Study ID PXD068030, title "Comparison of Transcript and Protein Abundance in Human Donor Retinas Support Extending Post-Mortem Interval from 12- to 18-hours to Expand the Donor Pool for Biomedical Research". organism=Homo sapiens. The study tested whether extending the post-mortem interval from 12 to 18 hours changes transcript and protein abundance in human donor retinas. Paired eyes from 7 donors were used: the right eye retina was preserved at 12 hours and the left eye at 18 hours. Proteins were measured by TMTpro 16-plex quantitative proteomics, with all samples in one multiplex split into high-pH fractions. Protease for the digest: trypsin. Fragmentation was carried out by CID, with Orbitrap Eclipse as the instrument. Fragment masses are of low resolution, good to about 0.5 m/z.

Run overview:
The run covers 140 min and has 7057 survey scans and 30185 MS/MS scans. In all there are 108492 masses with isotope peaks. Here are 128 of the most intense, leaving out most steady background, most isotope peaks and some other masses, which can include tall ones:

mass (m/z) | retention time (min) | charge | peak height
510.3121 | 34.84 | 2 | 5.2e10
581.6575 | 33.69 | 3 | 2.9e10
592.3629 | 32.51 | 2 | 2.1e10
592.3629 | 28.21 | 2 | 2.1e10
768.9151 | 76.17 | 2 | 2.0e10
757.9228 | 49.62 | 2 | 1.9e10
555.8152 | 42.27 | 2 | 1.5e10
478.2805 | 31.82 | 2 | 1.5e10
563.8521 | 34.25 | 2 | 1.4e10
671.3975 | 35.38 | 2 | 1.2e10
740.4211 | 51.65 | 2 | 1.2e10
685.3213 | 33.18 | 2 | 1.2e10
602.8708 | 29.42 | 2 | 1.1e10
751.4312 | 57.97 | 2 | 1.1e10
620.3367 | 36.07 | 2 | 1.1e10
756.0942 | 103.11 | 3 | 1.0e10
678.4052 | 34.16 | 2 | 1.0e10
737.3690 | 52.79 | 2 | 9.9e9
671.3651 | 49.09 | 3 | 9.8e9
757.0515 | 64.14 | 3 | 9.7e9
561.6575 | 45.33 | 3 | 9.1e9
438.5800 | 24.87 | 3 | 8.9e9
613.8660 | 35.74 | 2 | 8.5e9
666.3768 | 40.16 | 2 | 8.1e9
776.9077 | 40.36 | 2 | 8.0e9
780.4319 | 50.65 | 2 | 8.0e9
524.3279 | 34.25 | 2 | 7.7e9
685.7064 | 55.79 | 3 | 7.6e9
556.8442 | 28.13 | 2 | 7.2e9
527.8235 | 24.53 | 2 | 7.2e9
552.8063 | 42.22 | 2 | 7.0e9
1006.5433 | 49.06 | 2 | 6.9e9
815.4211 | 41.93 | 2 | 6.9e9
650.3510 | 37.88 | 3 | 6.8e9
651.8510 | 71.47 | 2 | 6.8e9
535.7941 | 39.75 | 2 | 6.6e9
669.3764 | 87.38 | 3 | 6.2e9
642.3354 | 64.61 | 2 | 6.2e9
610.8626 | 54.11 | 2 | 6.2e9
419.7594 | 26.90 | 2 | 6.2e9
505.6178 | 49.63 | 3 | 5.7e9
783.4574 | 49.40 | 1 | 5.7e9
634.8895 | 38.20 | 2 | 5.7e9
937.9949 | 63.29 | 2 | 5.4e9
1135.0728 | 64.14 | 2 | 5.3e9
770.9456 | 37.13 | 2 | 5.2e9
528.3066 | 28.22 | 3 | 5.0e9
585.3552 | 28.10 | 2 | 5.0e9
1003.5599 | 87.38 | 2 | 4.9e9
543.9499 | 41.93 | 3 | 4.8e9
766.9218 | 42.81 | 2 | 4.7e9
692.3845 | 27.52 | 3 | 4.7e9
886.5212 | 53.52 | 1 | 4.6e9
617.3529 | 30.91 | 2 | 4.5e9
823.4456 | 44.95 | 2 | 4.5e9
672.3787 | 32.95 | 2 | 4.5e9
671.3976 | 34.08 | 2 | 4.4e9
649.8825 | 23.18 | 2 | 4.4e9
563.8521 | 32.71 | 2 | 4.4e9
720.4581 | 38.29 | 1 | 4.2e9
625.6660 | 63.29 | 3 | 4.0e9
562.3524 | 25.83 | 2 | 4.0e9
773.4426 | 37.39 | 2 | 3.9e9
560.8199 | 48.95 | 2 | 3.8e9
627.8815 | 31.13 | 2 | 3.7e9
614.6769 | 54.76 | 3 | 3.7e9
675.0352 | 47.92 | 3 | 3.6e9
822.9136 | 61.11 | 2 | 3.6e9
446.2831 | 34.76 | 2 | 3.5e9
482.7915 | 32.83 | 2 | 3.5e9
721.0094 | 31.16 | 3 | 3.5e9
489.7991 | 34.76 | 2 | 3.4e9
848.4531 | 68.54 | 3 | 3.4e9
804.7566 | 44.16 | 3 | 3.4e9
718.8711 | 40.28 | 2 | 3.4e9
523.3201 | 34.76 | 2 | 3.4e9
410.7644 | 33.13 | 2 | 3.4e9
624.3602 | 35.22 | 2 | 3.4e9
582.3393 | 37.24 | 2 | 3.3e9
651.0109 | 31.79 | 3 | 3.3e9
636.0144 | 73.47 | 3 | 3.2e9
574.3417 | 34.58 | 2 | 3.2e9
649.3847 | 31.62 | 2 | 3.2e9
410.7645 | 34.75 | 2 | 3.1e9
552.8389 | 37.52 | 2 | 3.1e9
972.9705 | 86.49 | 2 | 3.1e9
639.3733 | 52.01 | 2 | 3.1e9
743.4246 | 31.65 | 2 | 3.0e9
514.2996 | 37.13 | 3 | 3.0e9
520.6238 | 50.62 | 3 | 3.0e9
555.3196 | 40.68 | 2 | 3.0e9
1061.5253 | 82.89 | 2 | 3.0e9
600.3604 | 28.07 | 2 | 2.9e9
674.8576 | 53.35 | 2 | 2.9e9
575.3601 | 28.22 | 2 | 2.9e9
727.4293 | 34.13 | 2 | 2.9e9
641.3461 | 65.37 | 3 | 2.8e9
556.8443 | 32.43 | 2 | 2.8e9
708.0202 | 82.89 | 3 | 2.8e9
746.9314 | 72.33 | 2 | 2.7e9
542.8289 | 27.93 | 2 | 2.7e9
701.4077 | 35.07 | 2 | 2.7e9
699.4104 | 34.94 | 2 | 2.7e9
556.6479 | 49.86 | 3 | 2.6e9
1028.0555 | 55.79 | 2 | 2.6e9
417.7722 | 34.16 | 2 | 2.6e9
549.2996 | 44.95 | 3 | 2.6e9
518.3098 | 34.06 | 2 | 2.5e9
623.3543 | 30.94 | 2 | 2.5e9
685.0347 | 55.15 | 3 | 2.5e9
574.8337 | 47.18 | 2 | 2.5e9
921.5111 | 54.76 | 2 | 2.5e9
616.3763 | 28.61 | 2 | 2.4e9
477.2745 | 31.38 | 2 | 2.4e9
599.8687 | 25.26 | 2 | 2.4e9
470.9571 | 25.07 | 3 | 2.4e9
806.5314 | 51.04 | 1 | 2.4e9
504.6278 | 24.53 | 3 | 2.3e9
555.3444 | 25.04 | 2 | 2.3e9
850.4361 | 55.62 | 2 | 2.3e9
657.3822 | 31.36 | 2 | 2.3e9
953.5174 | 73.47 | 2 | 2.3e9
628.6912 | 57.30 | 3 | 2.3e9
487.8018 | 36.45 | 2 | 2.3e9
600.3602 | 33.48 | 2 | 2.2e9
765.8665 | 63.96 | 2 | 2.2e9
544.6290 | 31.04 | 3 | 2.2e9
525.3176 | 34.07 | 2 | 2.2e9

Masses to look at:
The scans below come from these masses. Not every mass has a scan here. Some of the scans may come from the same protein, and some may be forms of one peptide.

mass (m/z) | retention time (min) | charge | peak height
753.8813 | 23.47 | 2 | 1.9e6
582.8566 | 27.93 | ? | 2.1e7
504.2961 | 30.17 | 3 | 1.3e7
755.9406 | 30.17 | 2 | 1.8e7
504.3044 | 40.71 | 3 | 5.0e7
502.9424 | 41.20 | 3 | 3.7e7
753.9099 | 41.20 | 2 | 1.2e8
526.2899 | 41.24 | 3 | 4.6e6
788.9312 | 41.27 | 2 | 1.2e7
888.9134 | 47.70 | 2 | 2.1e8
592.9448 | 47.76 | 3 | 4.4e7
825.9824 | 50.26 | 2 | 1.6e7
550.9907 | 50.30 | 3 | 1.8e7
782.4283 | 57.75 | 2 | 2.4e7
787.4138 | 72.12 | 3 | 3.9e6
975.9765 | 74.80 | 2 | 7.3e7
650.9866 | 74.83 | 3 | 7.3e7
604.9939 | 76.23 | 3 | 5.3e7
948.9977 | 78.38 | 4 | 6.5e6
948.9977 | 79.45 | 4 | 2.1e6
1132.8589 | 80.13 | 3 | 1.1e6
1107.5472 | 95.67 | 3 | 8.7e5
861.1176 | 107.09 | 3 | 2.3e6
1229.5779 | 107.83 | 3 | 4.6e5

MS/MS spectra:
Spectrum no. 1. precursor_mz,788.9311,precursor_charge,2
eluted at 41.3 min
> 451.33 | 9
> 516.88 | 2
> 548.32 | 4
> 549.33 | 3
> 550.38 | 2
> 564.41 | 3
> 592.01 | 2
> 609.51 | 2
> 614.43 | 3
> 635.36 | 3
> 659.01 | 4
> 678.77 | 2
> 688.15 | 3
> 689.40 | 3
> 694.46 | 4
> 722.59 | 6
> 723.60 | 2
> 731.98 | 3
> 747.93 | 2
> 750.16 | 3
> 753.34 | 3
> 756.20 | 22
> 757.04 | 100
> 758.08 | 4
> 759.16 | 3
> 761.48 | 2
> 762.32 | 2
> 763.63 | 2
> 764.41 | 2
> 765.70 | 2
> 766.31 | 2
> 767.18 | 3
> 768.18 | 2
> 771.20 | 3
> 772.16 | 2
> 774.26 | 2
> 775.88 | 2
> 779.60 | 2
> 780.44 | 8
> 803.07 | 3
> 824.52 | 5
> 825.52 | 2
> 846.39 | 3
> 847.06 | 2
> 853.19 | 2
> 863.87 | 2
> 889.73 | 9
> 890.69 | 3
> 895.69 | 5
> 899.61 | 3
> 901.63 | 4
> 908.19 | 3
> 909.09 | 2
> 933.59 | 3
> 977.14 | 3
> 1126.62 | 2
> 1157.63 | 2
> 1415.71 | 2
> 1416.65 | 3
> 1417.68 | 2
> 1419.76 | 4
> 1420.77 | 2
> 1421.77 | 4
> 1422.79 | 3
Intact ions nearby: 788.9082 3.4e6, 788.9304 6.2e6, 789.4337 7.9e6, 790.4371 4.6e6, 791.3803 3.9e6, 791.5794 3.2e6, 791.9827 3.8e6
Candidates:
#1 [+304.2071]-DEGM[+15.9949]PIYK[+304.2071], 90%
Protein: DnaJ homolog subfamily A member 4 (DNAJA4, Q8WW22)
Peak annotations: y1 at 451.33 | y2 at 614.43 | b4 at 753.34 | y4 at 824.52 | y4 13C at 825.52 | b7 at 1126.62

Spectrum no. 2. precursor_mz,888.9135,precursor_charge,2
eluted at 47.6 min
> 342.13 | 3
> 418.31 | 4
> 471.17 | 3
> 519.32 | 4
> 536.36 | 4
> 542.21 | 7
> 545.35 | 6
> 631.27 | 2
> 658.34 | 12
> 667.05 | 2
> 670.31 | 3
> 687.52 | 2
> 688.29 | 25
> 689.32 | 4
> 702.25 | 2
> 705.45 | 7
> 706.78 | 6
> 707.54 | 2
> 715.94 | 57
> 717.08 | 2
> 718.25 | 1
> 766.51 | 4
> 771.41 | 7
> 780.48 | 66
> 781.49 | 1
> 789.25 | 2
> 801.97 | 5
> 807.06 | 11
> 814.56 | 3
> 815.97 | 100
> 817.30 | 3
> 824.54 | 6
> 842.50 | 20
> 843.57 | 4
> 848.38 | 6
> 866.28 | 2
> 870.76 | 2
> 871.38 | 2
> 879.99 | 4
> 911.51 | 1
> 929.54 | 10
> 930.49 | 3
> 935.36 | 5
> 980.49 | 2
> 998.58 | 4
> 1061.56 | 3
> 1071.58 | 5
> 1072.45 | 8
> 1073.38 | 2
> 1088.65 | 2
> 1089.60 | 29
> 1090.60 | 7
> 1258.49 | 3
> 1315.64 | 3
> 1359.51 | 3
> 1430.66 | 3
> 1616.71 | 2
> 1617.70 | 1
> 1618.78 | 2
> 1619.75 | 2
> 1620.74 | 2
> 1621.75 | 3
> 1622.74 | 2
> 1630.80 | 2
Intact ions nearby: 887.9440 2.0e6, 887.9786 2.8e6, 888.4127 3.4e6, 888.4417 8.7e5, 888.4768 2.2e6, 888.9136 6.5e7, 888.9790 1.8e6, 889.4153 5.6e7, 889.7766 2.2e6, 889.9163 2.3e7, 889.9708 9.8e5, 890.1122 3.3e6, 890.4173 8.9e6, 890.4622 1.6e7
Candidates:
#1 [+304.2071]-LTWHSC[+57.0215]PEDEAQ, 99%
Protein: Chromobox protein homolog 3 (CBX3, Q13185)
Peak annotations: b1 at 418.31 | b2 at 519.32 | b8^2+ at 658.34 | y6-H2O at 670.31 | b3-H2O at 687.52 | y6 at 688.29 | y6 13C at 689.32 | b3 at 705.45 | b9^2+ at 715.94 | b10^2+ at 780.48 | b11-H2O^2+ at 807.06 | a4 at 814.56 | b11^2+ at 815.97 | b4-H2O at 824.54 | b4 at 842.50 | b4 13C at 843.57 | y7 at 848.38 | parent-H2O^2+ at 879.99 | b5-H2O at 911.51 | b5 at 929.54 | b5 13C at 930.49 | y8 at 935.36 | a6 at 1061.56 | b6-H2O at 1071.58 | y9 at 1072.45 | y9 13C at 1073.38 | b6 at 1089.60 | b6 13C at 1090.60 | y10 at 1258.49 | b8 at 1315.64 | y11 at 1359.51 | b9 at 1430.66 | b11 at 1630.80

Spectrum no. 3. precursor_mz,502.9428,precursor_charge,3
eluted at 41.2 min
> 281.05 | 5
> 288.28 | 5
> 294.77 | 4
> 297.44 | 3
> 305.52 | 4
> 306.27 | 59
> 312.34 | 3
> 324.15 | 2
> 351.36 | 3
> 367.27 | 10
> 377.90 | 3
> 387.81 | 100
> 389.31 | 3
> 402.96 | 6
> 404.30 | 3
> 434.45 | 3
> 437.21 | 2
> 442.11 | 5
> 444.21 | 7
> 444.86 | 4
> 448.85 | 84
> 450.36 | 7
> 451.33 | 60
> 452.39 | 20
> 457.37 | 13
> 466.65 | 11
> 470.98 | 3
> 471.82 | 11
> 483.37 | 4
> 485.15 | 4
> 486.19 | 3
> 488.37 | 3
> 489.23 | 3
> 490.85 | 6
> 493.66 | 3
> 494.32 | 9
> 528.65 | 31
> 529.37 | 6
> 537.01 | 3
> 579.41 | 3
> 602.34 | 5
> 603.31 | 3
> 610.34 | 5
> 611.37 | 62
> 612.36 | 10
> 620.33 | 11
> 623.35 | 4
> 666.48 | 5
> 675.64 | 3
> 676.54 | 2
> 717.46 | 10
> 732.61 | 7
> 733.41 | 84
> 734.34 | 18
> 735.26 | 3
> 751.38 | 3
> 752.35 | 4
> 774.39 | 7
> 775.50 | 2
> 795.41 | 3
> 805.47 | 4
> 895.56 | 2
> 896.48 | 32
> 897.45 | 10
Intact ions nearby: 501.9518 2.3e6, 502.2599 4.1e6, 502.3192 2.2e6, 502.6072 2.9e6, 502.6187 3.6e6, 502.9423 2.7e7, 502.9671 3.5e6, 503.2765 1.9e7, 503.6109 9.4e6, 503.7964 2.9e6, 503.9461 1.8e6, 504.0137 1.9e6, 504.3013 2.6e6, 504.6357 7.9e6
Candidates:
#1 [+304.2071]-EGEIYC[+57.0215]K[+304.2071], 99%
Protein: Cysteine and glycine-rich protein 2 (CSRP2, Q16527)
Peak annotations: y2^2+ at 306.27 | b4^2+ at 367.27 | y3^2+ at 387.81 | b5^2+ at 448.85 | y1 at 451.33 | y1 13C at 452.39 | b6^2+ at 528.65 | b3-H2O at 602.34 | y2 at 611.37 | y2 13C at 612.36 | b3 at 620.33 | b4 at 733.41 | b4 13C at 734.34 | y3 at 774.39 | y3 13C at 775.50 | b5 at 896.48 | b5 13C at 897.45

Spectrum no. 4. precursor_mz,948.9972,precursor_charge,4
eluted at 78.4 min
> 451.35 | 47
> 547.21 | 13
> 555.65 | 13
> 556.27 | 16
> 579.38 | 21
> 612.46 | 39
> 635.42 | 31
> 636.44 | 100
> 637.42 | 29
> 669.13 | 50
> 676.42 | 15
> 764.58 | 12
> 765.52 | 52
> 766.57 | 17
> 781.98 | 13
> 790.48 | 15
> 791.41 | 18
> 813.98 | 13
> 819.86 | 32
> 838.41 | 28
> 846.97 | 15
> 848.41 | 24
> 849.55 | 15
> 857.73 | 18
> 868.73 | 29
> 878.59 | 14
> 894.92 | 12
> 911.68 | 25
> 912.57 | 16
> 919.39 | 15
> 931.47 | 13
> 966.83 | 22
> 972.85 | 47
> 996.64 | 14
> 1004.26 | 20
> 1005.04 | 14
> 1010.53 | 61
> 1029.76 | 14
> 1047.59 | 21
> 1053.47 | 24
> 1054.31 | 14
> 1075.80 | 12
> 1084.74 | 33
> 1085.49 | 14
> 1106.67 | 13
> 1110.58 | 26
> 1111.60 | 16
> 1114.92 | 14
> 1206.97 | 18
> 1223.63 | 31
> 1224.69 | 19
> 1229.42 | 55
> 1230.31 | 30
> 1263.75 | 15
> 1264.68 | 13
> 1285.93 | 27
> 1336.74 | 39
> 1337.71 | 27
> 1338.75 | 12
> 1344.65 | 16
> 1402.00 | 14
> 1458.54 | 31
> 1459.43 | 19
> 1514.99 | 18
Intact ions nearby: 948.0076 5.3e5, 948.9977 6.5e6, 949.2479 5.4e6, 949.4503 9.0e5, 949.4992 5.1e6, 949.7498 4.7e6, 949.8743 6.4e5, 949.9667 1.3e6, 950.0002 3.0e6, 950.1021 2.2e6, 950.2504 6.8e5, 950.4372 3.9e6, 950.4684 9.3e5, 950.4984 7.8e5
Candidates:
#1 [+304.2071]-EIEN[+0.9840]GVYLIN[+0.9840]GQVK[+304.2071]DEDC[+57.0215]DLLEGQK[+304.2071], 95%
Protein: Protein odr-4 homolog (ODR4, Q5SWX8)
Peak annotations: y1 at 451.35 | y2 at 579.38 | b8^2+ at 612.46 | y3 at 636.44 | y3 13C at 637.42 | b3 at 676.42 | y4 at 765.52 | y4 13C at 766.57 | b4 at 791.41 | y16^3+ at 819.86 | b5 at 848.41 | b5 13C at 849.55 | y17^3+ at 857.73 | b13^2+ at 868.73 | y5 at 878.59 | y12^2+ at 1029.76 | b14-H2O^2+ at 1075.80 | b14^2+ at 1084.74 | y7 at 1106.67 | b7 at 1110.58 | b7 13C at 1111.60 | b16^2+ at 1206.97 | b8 at 1223.63 | b8 13C at 1224.69 | y16^2+ at 1229.42 | y17^2+ at 1285.93 | b9 at 1336.74 | b9 13C at 1337.71 | b18^2+ at 1344.65 | b19^2+ at 1402.00 | b20^2+ at 1458.54 | b21^2+ at 1514.99

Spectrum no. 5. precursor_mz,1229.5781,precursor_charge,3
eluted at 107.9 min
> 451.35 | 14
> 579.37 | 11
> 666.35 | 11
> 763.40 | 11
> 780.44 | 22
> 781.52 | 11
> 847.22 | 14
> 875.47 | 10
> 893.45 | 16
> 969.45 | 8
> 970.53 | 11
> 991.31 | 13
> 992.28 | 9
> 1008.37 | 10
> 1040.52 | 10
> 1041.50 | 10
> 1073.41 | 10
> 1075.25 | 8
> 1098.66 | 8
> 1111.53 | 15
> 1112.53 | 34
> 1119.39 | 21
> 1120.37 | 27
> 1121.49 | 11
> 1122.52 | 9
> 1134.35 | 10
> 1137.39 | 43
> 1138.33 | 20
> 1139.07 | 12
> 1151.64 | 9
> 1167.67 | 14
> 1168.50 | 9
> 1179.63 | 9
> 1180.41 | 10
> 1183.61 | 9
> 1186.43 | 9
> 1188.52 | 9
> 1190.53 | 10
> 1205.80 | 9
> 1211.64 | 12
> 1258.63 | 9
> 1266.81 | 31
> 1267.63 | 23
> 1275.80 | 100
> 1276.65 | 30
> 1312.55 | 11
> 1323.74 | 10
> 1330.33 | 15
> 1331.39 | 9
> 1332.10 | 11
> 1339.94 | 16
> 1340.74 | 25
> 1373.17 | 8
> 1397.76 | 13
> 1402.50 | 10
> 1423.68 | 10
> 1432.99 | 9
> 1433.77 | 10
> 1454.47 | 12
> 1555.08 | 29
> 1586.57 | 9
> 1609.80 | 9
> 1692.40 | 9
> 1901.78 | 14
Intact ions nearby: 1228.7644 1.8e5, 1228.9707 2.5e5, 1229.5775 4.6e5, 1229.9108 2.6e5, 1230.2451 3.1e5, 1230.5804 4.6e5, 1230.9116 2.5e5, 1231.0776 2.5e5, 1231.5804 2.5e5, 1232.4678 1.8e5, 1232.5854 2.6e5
Candidates:
#1 GFTDADNTWEPEENLDC[+57.0215]PELIEAFLNSQK[+304.2071], 90%
Protein: Chromobox protein homolog 3 (CBX3, Q13185)
Peak annotations: y1 at 451.35 | y2 at 579.37 | y3 at 666.35 | y4-NH3 at 763.40 | y4 at 780.44 | y4 13C at 781.52 | y12^2+ at 847.22 | y5-H2O at 875.47 | y5 at 893.45 | b9-NH3 at 991.31 | b9-NH3 13C at 992.28 | b9 at 1008.37 | y6 at 1040.52 | y7 at 1111.53 | b10-H2O at 1119.39 | b10-NH3 at 1120.37 | b10-NH3 13C at 1121.49 | b10 at 1137.39 | b10 13C at 1138.33 | b20^2+ at 1167.67 | y19-H2O^2+ at 1266.81 | y19^2+ at 1275.80 | b24^2+ at 1397.76 | b27^2+ at 1555.08 | b28-H2O^2+ at 1609.80

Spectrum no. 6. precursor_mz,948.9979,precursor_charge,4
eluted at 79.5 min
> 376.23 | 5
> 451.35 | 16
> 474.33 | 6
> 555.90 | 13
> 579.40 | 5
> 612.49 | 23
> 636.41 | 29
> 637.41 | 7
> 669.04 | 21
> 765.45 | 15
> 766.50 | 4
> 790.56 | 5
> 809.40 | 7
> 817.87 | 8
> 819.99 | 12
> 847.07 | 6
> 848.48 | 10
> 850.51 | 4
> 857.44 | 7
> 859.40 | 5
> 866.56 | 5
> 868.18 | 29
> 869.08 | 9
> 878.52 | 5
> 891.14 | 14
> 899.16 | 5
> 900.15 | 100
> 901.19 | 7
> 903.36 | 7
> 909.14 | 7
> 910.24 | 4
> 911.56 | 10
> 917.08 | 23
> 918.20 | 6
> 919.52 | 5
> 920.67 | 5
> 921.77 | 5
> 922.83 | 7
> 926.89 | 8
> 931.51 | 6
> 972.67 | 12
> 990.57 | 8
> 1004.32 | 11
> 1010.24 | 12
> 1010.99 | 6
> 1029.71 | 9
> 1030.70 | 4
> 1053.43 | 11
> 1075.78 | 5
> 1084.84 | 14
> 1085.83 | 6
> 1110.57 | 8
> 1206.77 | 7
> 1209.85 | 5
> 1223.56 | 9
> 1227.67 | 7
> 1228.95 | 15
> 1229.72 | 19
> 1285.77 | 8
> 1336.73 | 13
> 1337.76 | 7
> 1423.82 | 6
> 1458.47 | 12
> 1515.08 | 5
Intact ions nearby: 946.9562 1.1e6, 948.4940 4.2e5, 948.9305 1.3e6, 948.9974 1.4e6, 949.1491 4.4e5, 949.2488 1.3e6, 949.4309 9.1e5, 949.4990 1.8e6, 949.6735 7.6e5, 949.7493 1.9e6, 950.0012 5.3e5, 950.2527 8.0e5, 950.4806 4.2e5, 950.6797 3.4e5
The same precursor as scan 4. The peaks in common include scan 4's y2, y3, y4, y5, y12^2+, y16^2+, y16^3+ and y17^2+.
Candidates:
#1 [+304.2071]-EIEN[+0.9840]GVYLIN[+0.9840]GQVK[+304.2071]DEDC[+57.0215]DLLEGQK[+304.2071], 95%
Protein: Protein odr-4 homolog (ODR4, Q5SWX8)
Peak annotations: y1 at 451.35 | b7^2+ at 555.90 | y2 at 579.40 | b8^2+ at 612.49 | y3 at 636.41 | y3 13C at 637.41 | b9^2+ at 669.04 | y4 at 765.45 | y4 13C at 766.50 | y16^3+ at 819.99 | b5 at 848.48 | y5 at 878.52 | a6 at 919.52 | y12^2+ at 1029.71 | b14^2+ at 1084.84 | b7 at 1110.57 | b8 at 1223.56 | y16^2+ at 1228.95 | y17^2+ at 1285.77 | b9 at 1336.73 | b9 13C at 1337.76 | b20^2+ at 1458.47

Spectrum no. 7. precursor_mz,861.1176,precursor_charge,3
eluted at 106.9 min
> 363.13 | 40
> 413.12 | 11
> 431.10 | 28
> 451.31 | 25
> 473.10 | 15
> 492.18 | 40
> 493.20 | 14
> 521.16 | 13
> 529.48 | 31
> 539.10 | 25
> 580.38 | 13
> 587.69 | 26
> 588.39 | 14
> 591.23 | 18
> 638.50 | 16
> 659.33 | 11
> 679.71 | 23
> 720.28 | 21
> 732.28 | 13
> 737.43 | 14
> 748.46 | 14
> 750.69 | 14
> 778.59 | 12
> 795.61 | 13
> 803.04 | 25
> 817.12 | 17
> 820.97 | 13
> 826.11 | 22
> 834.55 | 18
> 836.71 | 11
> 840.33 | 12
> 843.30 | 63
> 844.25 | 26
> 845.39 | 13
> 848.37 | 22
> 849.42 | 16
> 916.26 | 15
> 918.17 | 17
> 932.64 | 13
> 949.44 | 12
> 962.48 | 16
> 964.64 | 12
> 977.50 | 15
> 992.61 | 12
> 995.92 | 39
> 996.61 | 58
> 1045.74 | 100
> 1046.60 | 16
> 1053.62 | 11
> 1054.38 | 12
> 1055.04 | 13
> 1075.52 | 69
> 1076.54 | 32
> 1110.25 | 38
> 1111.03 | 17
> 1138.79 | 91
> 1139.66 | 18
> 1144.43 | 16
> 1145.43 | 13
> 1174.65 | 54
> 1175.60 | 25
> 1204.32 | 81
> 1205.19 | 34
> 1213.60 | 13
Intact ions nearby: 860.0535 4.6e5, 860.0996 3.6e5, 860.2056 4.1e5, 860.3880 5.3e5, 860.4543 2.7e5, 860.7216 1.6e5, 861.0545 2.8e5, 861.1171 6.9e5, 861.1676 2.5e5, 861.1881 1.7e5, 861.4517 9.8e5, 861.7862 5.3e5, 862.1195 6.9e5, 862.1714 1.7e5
Candidates:
#1 [+304.2071]-TLDNLTIVTTDLEQEVEGMR, 99%
Protein: Keratin, type I cytoskeletal 23 (KRT23, Q9C075) (or a close relative), a common contaminant
Peak annotations: y3 at 363.13 | y4 at 492.18 | y4 13C at 493.20 | y5 at 591.23 | y6 at 720.28 | b11-H2O^2+ at 737.43 | b4 at 748.46 | b12^2+ at 803.04 | y7 at 848.37 | b6 at 962.48 | y8 at 977.50 | b15^2+ at 995.92 | b16^2+ at 1045.74 | b7 at 1075.52 | b7 13C at 1076.54 | b17^2+ at 1110.25 | b18^2+ at 1138.79 | b8 at 1174.65 | b8 13C at 1175.60 | b19^2+ at 1204.32

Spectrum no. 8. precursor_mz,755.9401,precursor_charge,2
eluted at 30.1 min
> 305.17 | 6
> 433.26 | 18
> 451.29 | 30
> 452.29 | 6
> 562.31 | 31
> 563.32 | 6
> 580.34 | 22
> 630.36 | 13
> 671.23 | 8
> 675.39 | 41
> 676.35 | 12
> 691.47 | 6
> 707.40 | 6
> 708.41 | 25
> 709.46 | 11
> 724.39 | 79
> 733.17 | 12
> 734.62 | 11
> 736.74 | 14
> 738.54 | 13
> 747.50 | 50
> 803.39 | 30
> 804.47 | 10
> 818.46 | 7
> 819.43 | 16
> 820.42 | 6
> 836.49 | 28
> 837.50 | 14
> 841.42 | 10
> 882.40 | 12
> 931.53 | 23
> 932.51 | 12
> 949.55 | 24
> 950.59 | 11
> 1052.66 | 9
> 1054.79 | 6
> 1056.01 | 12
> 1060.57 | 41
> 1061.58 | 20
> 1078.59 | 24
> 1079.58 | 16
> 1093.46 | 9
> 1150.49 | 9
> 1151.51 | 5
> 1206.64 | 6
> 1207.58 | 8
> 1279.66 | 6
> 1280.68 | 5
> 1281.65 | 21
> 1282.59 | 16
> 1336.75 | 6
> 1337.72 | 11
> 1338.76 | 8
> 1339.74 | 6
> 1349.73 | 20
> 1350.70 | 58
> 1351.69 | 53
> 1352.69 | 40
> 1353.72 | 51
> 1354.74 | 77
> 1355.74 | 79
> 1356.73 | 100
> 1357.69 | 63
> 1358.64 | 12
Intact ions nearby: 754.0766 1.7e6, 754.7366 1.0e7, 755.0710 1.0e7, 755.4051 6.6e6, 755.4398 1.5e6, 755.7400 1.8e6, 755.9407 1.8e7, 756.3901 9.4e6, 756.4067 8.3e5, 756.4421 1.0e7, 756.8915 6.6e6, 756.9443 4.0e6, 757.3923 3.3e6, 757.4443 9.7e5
Candidates:
#1 [+304.2071]-QEIQQEK[+304.2071], 95%
Protein: Dystonin (DST, Q03001) (or a close relative)
Peak annotations: b1 at 433.26 | y1 at 451.29 | y1 13C at 452.29 | b2 at 562.31 | y2 at 580.34 | b3 at 675.39 | b3 13C at 676.35 | y3-NH3 at 691.47 | y3 at 708.41 | y3 13C at 709.46 | b4 at 803.39 | b4 13C at 804.47 | y4-H2O at 818.46 | y4-NH3 at 819.43 | y4-NH3 13C at 820.42 | y4 at 836.49 | y4 13C at 837.50 | b5 at 931.53 | y5 at 949.55 | y5 13C at 950.59 | b6 at 1060.57 | y6 at 1078.59 | y6 13C at 1079.58

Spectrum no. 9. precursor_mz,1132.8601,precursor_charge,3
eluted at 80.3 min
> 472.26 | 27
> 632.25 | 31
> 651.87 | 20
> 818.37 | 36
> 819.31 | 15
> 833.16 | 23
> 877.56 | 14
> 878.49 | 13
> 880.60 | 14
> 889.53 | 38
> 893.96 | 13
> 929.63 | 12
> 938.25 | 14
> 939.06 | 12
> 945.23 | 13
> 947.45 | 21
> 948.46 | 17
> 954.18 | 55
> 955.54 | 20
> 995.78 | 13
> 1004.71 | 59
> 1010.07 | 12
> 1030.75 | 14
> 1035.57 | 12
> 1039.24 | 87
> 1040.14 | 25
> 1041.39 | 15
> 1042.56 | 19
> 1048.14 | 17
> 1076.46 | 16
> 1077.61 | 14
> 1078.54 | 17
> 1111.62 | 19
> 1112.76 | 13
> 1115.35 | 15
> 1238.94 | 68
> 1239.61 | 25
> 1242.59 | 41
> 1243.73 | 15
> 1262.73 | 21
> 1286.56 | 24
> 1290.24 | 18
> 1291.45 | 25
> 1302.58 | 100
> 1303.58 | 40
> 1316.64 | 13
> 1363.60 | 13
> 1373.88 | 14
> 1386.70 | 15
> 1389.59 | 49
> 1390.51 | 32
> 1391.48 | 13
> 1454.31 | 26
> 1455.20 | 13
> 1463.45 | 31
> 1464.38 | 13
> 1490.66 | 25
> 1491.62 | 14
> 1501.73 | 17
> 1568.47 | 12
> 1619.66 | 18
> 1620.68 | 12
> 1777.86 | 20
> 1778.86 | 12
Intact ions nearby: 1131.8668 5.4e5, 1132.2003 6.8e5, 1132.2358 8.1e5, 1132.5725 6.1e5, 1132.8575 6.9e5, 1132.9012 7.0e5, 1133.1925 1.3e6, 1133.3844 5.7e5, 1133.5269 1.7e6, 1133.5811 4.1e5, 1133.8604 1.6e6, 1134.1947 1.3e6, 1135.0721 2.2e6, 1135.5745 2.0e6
Candidates:
#1 [+304.2071]-ISSESFSSLGSDYLETSPEEEGEC[+57.0215]PLSR, 99%
Protein: Guanylate cyclase soluble subunit alpha-2 (GUCY1A2, P33402)
Peak annotations: y4 at 472.26 | y5 at 632.25 | y11^2+ at 651.87 | y7 at 818.37 | y7 13C at 819.31 | b14-H2O^2+ at 880.60 | b14^2+ at 889.53 | y8 at 947.45 | b15^2+ at 954.18 | b6 at 955.54 | b16^2+ at 1004.71 | b17-H2O^2+ at 1039.24 | b7 at 1042.56 | b17^2+ at 1048.14 | y9 at 1076.46 | b8-H2O at 1111.62 | b8-H2O 13C at 1112.76 | b9 at 1242.59 | b9 13C at 1243.73 | b21^2+ at 1290.24 | y11 at 1302.58 | y11 13C at 1303.58 | b11 at 1386.70 | y12 at 1389.59 | y12 13C at 1390.51 | b24-H2O^2+ at 1454.31 | b24^2+ at 1463.45 | y13 at 1490.66 | y13 13C at 1491.62 | b12 at 1501.73 | b26^2+ at 1568.47 | y14 at 1619.66 | y14 13C at 1620.68 | b14 at 1777.86 | b14 13C at 1778.86

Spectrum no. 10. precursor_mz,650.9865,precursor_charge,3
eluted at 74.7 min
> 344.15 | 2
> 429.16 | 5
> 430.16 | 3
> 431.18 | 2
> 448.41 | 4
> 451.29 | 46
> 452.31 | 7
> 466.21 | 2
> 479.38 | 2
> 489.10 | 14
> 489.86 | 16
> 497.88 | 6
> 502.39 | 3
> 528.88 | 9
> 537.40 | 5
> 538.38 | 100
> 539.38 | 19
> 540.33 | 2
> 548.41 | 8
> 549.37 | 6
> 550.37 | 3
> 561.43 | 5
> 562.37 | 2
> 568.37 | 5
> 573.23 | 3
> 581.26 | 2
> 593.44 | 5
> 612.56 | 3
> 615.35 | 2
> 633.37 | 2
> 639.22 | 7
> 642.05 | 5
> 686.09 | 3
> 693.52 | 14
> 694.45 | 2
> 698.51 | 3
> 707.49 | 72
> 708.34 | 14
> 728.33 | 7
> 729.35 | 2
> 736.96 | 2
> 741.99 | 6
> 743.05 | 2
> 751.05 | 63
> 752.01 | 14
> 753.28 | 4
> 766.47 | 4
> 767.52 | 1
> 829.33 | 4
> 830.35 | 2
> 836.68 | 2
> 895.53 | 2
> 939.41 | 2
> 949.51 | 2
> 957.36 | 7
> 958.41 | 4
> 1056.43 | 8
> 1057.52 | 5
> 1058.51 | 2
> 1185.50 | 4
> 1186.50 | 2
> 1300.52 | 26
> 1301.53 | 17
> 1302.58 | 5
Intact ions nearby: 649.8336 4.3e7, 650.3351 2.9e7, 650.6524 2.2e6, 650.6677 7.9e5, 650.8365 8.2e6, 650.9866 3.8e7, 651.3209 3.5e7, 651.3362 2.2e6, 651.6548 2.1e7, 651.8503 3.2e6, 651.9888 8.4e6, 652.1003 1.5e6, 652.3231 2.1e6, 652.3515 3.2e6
Candidates:
#1 TC[+57.0215]GFDFTGAVEDISK[+304.2071], 99%
Protein: Aspartate aminotransferase, mitochondrial (GOT2, P00505)
Peak annotations: y1 at 451.29 | y1 13C at 452.31 | b4 at 466.21 | b9^2+ at 479.38 | y6^2+ at 497.88 | b10^2+ at 528.88 | y2 at 538.38 | y2 13C at 539.38 | b5 at 581.26 | b11^2+ at 593.44 | y9^2+ at 612.56 | y3-H2O at 633.37 | y10^2+ at 686.09 | b13^2+ at 707.49 | b6 at 728.33 | b6 13C at 729.35 | b14^2+ at 751.05 | y4 at 766.47 | y4 13C at 767.52 | b7 at 829.33 | b7 13C at 830.35 | y5 at 895.53 | b9 at 957.36 | b9 13C at 958.41 | b10 at 1056.43 | b10 13C at 1057.52 | b11 at 1185.50 | b11 13C at 1186.50 | b12 at 1300.52 | b12 13C at 1301.53

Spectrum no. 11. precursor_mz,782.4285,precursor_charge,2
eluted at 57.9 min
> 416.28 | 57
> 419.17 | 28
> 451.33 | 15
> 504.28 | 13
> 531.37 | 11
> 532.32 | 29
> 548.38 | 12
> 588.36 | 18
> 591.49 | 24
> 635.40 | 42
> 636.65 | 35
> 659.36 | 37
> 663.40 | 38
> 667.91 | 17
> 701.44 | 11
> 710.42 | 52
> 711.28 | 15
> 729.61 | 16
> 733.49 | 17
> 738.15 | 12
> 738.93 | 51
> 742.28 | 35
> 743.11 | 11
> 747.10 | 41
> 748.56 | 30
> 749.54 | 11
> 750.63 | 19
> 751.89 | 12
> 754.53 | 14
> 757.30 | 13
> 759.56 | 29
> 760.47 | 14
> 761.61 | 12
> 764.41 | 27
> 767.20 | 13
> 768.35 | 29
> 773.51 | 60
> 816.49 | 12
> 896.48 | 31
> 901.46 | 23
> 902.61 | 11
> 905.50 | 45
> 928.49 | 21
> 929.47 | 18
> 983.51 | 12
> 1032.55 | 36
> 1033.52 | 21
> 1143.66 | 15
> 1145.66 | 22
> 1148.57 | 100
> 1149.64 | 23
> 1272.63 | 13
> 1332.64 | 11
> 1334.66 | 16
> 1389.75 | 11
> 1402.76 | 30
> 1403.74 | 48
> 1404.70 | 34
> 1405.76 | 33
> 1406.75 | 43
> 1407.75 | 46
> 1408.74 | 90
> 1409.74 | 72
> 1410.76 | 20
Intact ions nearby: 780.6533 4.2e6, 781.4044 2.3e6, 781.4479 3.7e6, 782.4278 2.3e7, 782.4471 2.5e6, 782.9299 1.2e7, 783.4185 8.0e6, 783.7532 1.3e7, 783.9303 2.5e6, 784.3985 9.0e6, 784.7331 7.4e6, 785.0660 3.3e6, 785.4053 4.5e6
Candidates:
#1 [+304.2071]-NIMLEQDIAGR, 99%
Protein: Dystonin (DST, Q03001)
Peak annotations: y4 at 416.28 | b1 at 419.17 | y8^2+ at 451.33 | a2 at 504.28 | y5 at 531.37 | b2 at 532.32 | a3 at 635.40 | y6 at 659.36 | b3 at 663.40 | a4 at 748.56 | parent-H2O^2+ at 773.51 | y8 at 901.46 | y8 13C at 902.61 | b5 at 905.50 | y9 at 1032.55 | y10 at 1145.66 | b7 at 1148.57 | b7 13C at 1149.64 | b9 at 1332.64 | b10 at 1389.75

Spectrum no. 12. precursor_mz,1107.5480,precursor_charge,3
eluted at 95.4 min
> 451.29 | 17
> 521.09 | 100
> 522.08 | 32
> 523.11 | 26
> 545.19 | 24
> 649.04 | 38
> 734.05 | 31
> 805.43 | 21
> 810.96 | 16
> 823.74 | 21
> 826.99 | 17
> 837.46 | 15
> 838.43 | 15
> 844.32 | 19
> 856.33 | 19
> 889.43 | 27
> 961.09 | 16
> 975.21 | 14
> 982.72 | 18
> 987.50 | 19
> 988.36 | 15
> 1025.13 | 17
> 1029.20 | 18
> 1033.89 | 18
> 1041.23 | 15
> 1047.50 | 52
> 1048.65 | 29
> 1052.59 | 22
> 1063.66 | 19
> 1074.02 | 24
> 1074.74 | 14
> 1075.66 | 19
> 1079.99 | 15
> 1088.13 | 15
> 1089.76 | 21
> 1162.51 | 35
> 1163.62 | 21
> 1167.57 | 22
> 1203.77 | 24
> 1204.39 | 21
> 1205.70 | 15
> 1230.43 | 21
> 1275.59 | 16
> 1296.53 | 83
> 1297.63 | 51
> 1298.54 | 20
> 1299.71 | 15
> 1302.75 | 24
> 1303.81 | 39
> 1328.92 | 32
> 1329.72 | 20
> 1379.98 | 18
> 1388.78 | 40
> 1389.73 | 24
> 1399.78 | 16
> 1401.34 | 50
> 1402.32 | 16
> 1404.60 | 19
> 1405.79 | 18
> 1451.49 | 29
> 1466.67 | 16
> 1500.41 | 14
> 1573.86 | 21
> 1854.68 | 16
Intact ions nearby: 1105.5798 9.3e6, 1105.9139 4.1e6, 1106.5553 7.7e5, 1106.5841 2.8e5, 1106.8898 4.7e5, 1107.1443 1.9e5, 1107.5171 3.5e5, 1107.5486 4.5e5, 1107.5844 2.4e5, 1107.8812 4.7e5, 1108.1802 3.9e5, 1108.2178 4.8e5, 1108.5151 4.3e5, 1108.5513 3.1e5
Candidates:
#1 [+304.2071]-N[+0.9840]GATGVELDIEFTSDGIPVLMHDNTVDR, 75%
Protein: Glycerophosphodiester phosphodiesterase 1 (GDE1, Q9NZC3), if the peptide is right
Peak annotations: y11^2+ or b4 at 649.04 | y13^2+ at 734.05 | b6 at 805.43 | y7 at 856.33 | y8 at 987.50 | y8 13C at 988.36 | b8 at 1047.50 | b8 13C at 1048.65 | b18-H2O^2+ at 1052.59 | y19^2+ at 1079.99 | b9 at 1162.51 | b9 13C at 1163.62 | b20^2+ at 1167.57 | b10 at 1275.59 | y11 at 1296.53 | y11 13C at 1297.63 | b11 at 1404.60 | b11 13C at 1405.79 | y27^2+ at 1451.49 | y13 at 1466.67 | b27^2+ at 1573.86 | b15 at 1854.68

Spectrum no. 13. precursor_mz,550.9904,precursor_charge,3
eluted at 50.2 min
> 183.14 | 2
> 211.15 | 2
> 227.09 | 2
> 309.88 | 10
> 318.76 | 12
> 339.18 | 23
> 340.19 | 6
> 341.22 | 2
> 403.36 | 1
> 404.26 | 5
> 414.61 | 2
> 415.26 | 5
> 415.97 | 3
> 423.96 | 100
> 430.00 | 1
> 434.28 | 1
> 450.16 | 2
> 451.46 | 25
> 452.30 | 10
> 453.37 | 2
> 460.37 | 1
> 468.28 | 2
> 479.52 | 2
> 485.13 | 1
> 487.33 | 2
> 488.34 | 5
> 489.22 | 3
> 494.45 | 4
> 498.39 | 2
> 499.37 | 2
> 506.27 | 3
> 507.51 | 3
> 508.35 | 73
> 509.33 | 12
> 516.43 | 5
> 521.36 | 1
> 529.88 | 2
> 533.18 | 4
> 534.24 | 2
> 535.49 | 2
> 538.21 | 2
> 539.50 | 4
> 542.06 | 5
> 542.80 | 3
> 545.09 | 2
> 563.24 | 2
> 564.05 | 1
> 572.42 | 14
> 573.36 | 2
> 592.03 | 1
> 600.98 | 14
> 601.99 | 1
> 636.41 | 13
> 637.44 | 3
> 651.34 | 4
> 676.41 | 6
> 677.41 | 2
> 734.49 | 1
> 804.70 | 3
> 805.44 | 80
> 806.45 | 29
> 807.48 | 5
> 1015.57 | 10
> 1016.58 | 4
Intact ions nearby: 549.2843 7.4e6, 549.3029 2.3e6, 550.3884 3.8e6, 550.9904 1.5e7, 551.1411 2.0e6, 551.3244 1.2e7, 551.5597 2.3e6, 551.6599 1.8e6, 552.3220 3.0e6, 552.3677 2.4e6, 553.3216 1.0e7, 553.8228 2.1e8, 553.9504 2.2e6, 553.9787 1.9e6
Candidates:
#1 [+304.2071]-EEIEPLQGK[+304.2071], 99%
Protein: Dystonin (DST, Q03001)
Peak annotations: y3^2+ at 318.76 | y5^2+ at 423.96 | y1 at 451.46 | y1 13C at 452.30 | y6^2+ at 488.34 | y2 at 508.35 | y2 13C at 509.33 | b7^2+ at 572.42 | b8^2+ at 600.98 | y3 at 636.41 | y3 13C at 637.44 | b3 at 676.41 | b3 13C at 677.41 | b4 at 805.44 | b4 13C at 806.45 | b6 at 1015.57 | b6 13C at 1016.58

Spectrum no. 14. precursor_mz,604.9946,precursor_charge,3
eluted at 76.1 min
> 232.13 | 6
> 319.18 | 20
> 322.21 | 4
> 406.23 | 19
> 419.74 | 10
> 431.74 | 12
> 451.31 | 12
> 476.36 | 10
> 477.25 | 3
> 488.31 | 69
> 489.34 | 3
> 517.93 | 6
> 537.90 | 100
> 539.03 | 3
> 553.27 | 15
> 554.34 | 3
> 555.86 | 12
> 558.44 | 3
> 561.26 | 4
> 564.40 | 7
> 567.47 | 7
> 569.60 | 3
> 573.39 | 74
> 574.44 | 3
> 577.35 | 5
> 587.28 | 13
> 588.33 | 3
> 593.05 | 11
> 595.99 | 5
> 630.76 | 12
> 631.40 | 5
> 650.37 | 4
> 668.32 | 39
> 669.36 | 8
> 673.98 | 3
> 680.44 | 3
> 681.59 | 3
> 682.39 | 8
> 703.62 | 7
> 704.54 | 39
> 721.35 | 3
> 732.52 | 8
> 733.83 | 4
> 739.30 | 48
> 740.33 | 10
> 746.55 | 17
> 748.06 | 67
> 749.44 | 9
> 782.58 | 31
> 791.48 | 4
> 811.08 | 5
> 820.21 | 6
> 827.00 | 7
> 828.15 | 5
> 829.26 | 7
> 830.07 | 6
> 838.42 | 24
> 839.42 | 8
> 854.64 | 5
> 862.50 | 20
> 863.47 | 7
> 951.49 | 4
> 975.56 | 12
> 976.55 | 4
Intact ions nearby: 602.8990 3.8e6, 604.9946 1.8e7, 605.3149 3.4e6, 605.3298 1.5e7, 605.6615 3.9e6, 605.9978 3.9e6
Candidates:
#1 [+304.2071]-VETDIIVADFSSGR, 99%
Protein: Inactive hydroxysteroid dehydrogenase-like protein 1 (HSDL1, Q3SXM5)
Peak annotations: y2 at 232.13 | y3 at 319.18 | y4 at 406.23 | y8^2+ at 419.74 | b5^2+ at 431.74 | y9^2+ at 476.36 | b6^2+ at 488.31 | b7^2+ at 537.90 | y5 at 553.27 | y5 13C at 554.34 | b8-H2O^2+ at 564.40 | b8^2+ at 573.39 | b9^2+ at 630.76 | y6-H2O at 650.37 | y6 at 668.32 | y6 13C at 669.36 | b10^2+ at 704.54 | y7 at 739.30 | y7 13C at 740.33 | b11^2+ at 748.06 | b4 at 749.44 | b12-H2O^2+ at 782.58 | b12^2+ at 791.48 | y8 at 838.42 | y8 13C at 839.42 | b5 at 862.50 | b5 13C at 863.47 | y9 at 951.49 | b6 at 975.56 | b6 13C at 976.55

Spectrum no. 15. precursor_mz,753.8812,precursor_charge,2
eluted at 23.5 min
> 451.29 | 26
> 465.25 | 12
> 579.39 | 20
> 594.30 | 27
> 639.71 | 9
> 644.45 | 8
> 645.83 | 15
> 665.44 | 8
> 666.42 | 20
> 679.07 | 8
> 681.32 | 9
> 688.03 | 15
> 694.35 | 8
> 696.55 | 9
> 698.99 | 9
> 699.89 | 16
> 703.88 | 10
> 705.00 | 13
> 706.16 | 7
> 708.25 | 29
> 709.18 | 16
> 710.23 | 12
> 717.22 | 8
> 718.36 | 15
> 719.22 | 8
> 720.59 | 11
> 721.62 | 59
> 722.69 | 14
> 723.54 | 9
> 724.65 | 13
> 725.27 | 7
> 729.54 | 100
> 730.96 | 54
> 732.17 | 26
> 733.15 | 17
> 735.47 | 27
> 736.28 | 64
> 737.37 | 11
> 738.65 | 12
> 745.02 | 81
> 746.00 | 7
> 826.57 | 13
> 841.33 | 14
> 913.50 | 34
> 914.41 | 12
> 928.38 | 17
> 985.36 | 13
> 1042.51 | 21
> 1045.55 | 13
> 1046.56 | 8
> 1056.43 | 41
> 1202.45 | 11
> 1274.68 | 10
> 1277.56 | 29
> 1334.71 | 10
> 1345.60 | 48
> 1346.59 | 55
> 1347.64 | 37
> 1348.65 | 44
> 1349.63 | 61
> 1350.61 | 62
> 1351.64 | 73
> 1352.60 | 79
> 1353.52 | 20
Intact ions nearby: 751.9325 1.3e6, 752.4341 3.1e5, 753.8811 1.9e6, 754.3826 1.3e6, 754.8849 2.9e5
Candidates:
#1 [+304.2071]-C[+57.0215]ESC[+57.0215]SGAK[+304.2071], 98%
Protein: DnaJ homolog subfamily A member 4 (DNAJA4, Q8WW22)
Peak annotations: y1 at 451.29 | b1 at 465.25 | y3 at 579.39 | b2 at 594.30 | y4 at 666.42 | b3 at 681.32 | parent-H2O^2+ at 745.02 | y5 at 826.57 | b4 at 841.33 | y6 at 913.50 | y6 13C at 914.41 | b5 at 928.38 | b6 at 985.36 | y7 at 1042.51 | b7 at 1056.43

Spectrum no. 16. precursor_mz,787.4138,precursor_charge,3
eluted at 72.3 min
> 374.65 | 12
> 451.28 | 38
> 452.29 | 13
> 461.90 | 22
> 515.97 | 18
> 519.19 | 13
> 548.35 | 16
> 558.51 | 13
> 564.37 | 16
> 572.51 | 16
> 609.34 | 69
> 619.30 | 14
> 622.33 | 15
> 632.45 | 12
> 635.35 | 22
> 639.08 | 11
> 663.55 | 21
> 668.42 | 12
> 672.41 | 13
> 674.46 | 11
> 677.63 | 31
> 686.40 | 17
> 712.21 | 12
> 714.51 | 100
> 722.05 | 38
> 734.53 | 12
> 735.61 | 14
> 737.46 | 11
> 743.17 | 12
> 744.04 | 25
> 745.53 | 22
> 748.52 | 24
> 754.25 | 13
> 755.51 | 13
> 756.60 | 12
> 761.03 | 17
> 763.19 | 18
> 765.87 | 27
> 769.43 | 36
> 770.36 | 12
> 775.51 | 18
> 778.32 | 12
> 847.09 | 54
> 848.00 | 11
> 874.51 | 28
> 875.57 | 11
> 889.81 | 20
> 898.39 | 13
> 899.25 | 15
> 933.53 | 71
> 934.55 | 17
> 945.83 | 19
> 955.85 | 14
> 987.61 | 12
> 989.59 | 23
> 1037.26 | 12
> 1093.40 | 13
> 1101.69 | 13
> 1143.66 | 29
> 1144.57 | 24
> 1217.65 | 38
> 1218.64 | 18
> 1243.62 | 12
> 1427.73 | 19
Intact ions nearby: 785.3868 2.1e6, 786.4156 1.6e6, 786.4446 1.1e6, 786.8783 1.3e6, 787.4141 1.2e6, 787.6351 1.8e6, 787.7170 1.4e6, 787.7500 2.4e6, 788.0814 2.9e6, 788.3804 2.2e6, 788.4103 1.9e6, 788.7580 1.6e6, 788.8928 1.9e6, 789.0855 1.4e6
Candidates:
#1 [+304.2071]-AMAGLGQPLPQEELDAM[+15.9949]IR, 90%
Protein: Calmodulin-like protein 5 (CALML5, Q9NZT1), a common contaminant
Peak annotations: b9^2+ at 572.51 | y10^2+ at 609.34 | b4 at 635.35 | y12^2+ at 714.51 | y6 at 734.53 | b5 at 748.52 | y13-H2O^2+ at 769.43 | y13^2+ at 778.32 | b7 at 933.53 | b7 13C at 934.55 | b17^2+ at 1037.26 | b9 at 1143.66 | b9 13C at 1144.57 | y10 at 1217.65 | y10 13C at 1218.64 | y12 at 1427.73

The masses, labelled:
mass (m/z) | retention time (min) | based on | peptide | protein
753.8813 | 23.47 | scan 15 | [+304.2071]-C[+57.0215]ESC[+57.0215]SGAK[+304.2071] | DNAJA4
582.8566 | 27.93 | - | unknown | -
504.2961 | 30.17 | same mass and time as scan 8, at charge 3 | [+304.2071]-QEIQQEK[+304.2071] | DST (or a close relative)
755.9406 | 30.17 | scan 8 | [+304.2071]-QEIQQEK[+304.2071] | DST (or a close relative)
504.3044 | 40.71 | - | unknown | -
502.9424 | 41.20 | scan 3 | [+304.2071]-EGEIYC[+57.0215]K[+304.2071] | CSRP2
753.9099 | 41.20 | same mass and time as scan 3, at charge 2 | [+304.2071]-EGEIYC[+57.0215]K[+304.2071] | CSRP2
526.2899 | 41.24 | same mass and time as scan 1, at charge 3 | [+304.2071]-DEGM[+15.9949]PIYK[+304.2071] | DNAJA4
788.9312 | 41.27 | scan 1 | [+304.2071]-DEGM[+15.9949]PIYK[+304.2071] | DNAJA4
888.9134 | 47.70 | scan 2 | [+304.2071]-LTWHSC[+57.0215]PEDEAQ | CBX3
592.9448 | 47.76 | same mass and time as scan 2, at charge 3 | [+304.2071]-LTWHSC[+57.0215]PEDEAQ | CBX3
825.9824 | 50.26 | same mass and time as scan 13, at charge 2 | [+304.2071]-EEIEPLQGK[+304.2071] | DST
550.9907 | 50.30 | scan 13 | [+304.2071]-EEIEPLQGK[+304.2071] | DST
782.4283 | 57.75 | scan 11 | [+304.2071]-NIMLEQDIAGR | DST
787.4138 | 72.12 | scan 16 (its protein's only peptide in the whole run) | [+304.2071]-AMAGLGQPLPQEELDAM[+15.9949]IR | CALML5, a contaminant (rests on one peptide)
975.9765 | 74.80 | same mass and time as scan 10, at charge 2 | TC[+57.0215]GFDFTGAVEDISK[+304.2071] | GOT2
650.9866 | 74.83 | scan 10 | TC[+57.0215]GFDFTGAVEDISK[+304.2071] | GOT2
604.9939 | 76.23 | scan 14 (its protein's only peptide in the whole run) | [+304.2071]-VETDIIVADFSSGR | HSDL1 (rests on one peptide)
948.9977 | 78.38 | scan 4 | [+304.2071]-EIEN[+0.9840]GVYLIN[+0.9840]GQVK[+304.2071]DEDC[+57.0215]DLLEGQK[+304.2071] | ODR4
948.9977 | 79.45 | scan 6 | [+304.2071]-EIEN[+0.9840]GVYLIN[+0.9840]GQVK[+304.2071]DEDC[+57.0215]DLLEGQK[+304.2071] | ODR4
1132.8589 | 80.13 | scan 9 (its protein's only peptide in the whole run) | [+304.2071]-ISSESFSSLGSDYLETSPEEEGEC[+57.0215]PLSR | GUCY1A2 (rests on one peptide)
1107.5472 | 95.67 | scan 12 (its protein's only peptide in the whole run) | [+304.2071]-N[+0.9840]GATGVELDIEFTSDGIPVLMHDNTVDR (uncertain) | GDE1, if the peptide is right (rests on one peptide)
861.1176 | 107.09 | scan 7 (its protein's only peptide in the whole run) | [+304.2071]-TLDNLTIVTTDLEQEVEGMR | KRT23 (or a close relative), a contaminant (rests on one peptide)
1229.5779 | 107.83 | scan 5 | GFTDADNTWEPEENLDC[+57.0215]PELIEAFLNSQK[+304.2071] | CBX3

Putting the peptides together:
- Scans 1 and 15: 2 peptides of DnaJ homolog subfamily A member 4 (DNAJA4, Q8WW22). These scans cover residues 194-201 and 306-313 of its 397 residues.
- Scans 2 and 5: 2 peptides of Chromobox protein homolog 3 (CBX3, Q13185). These scans cover residues 53-81 and 172-183 of its 183 residues.
- Scans 8, 11 and 13: 3 peptides of Dystonin (DST, Q03001). These scans cover residues 4200-4210, 4784-4790 and 5330-5338 of its 7570 residues. 1 of the peptides could also come from a close relative.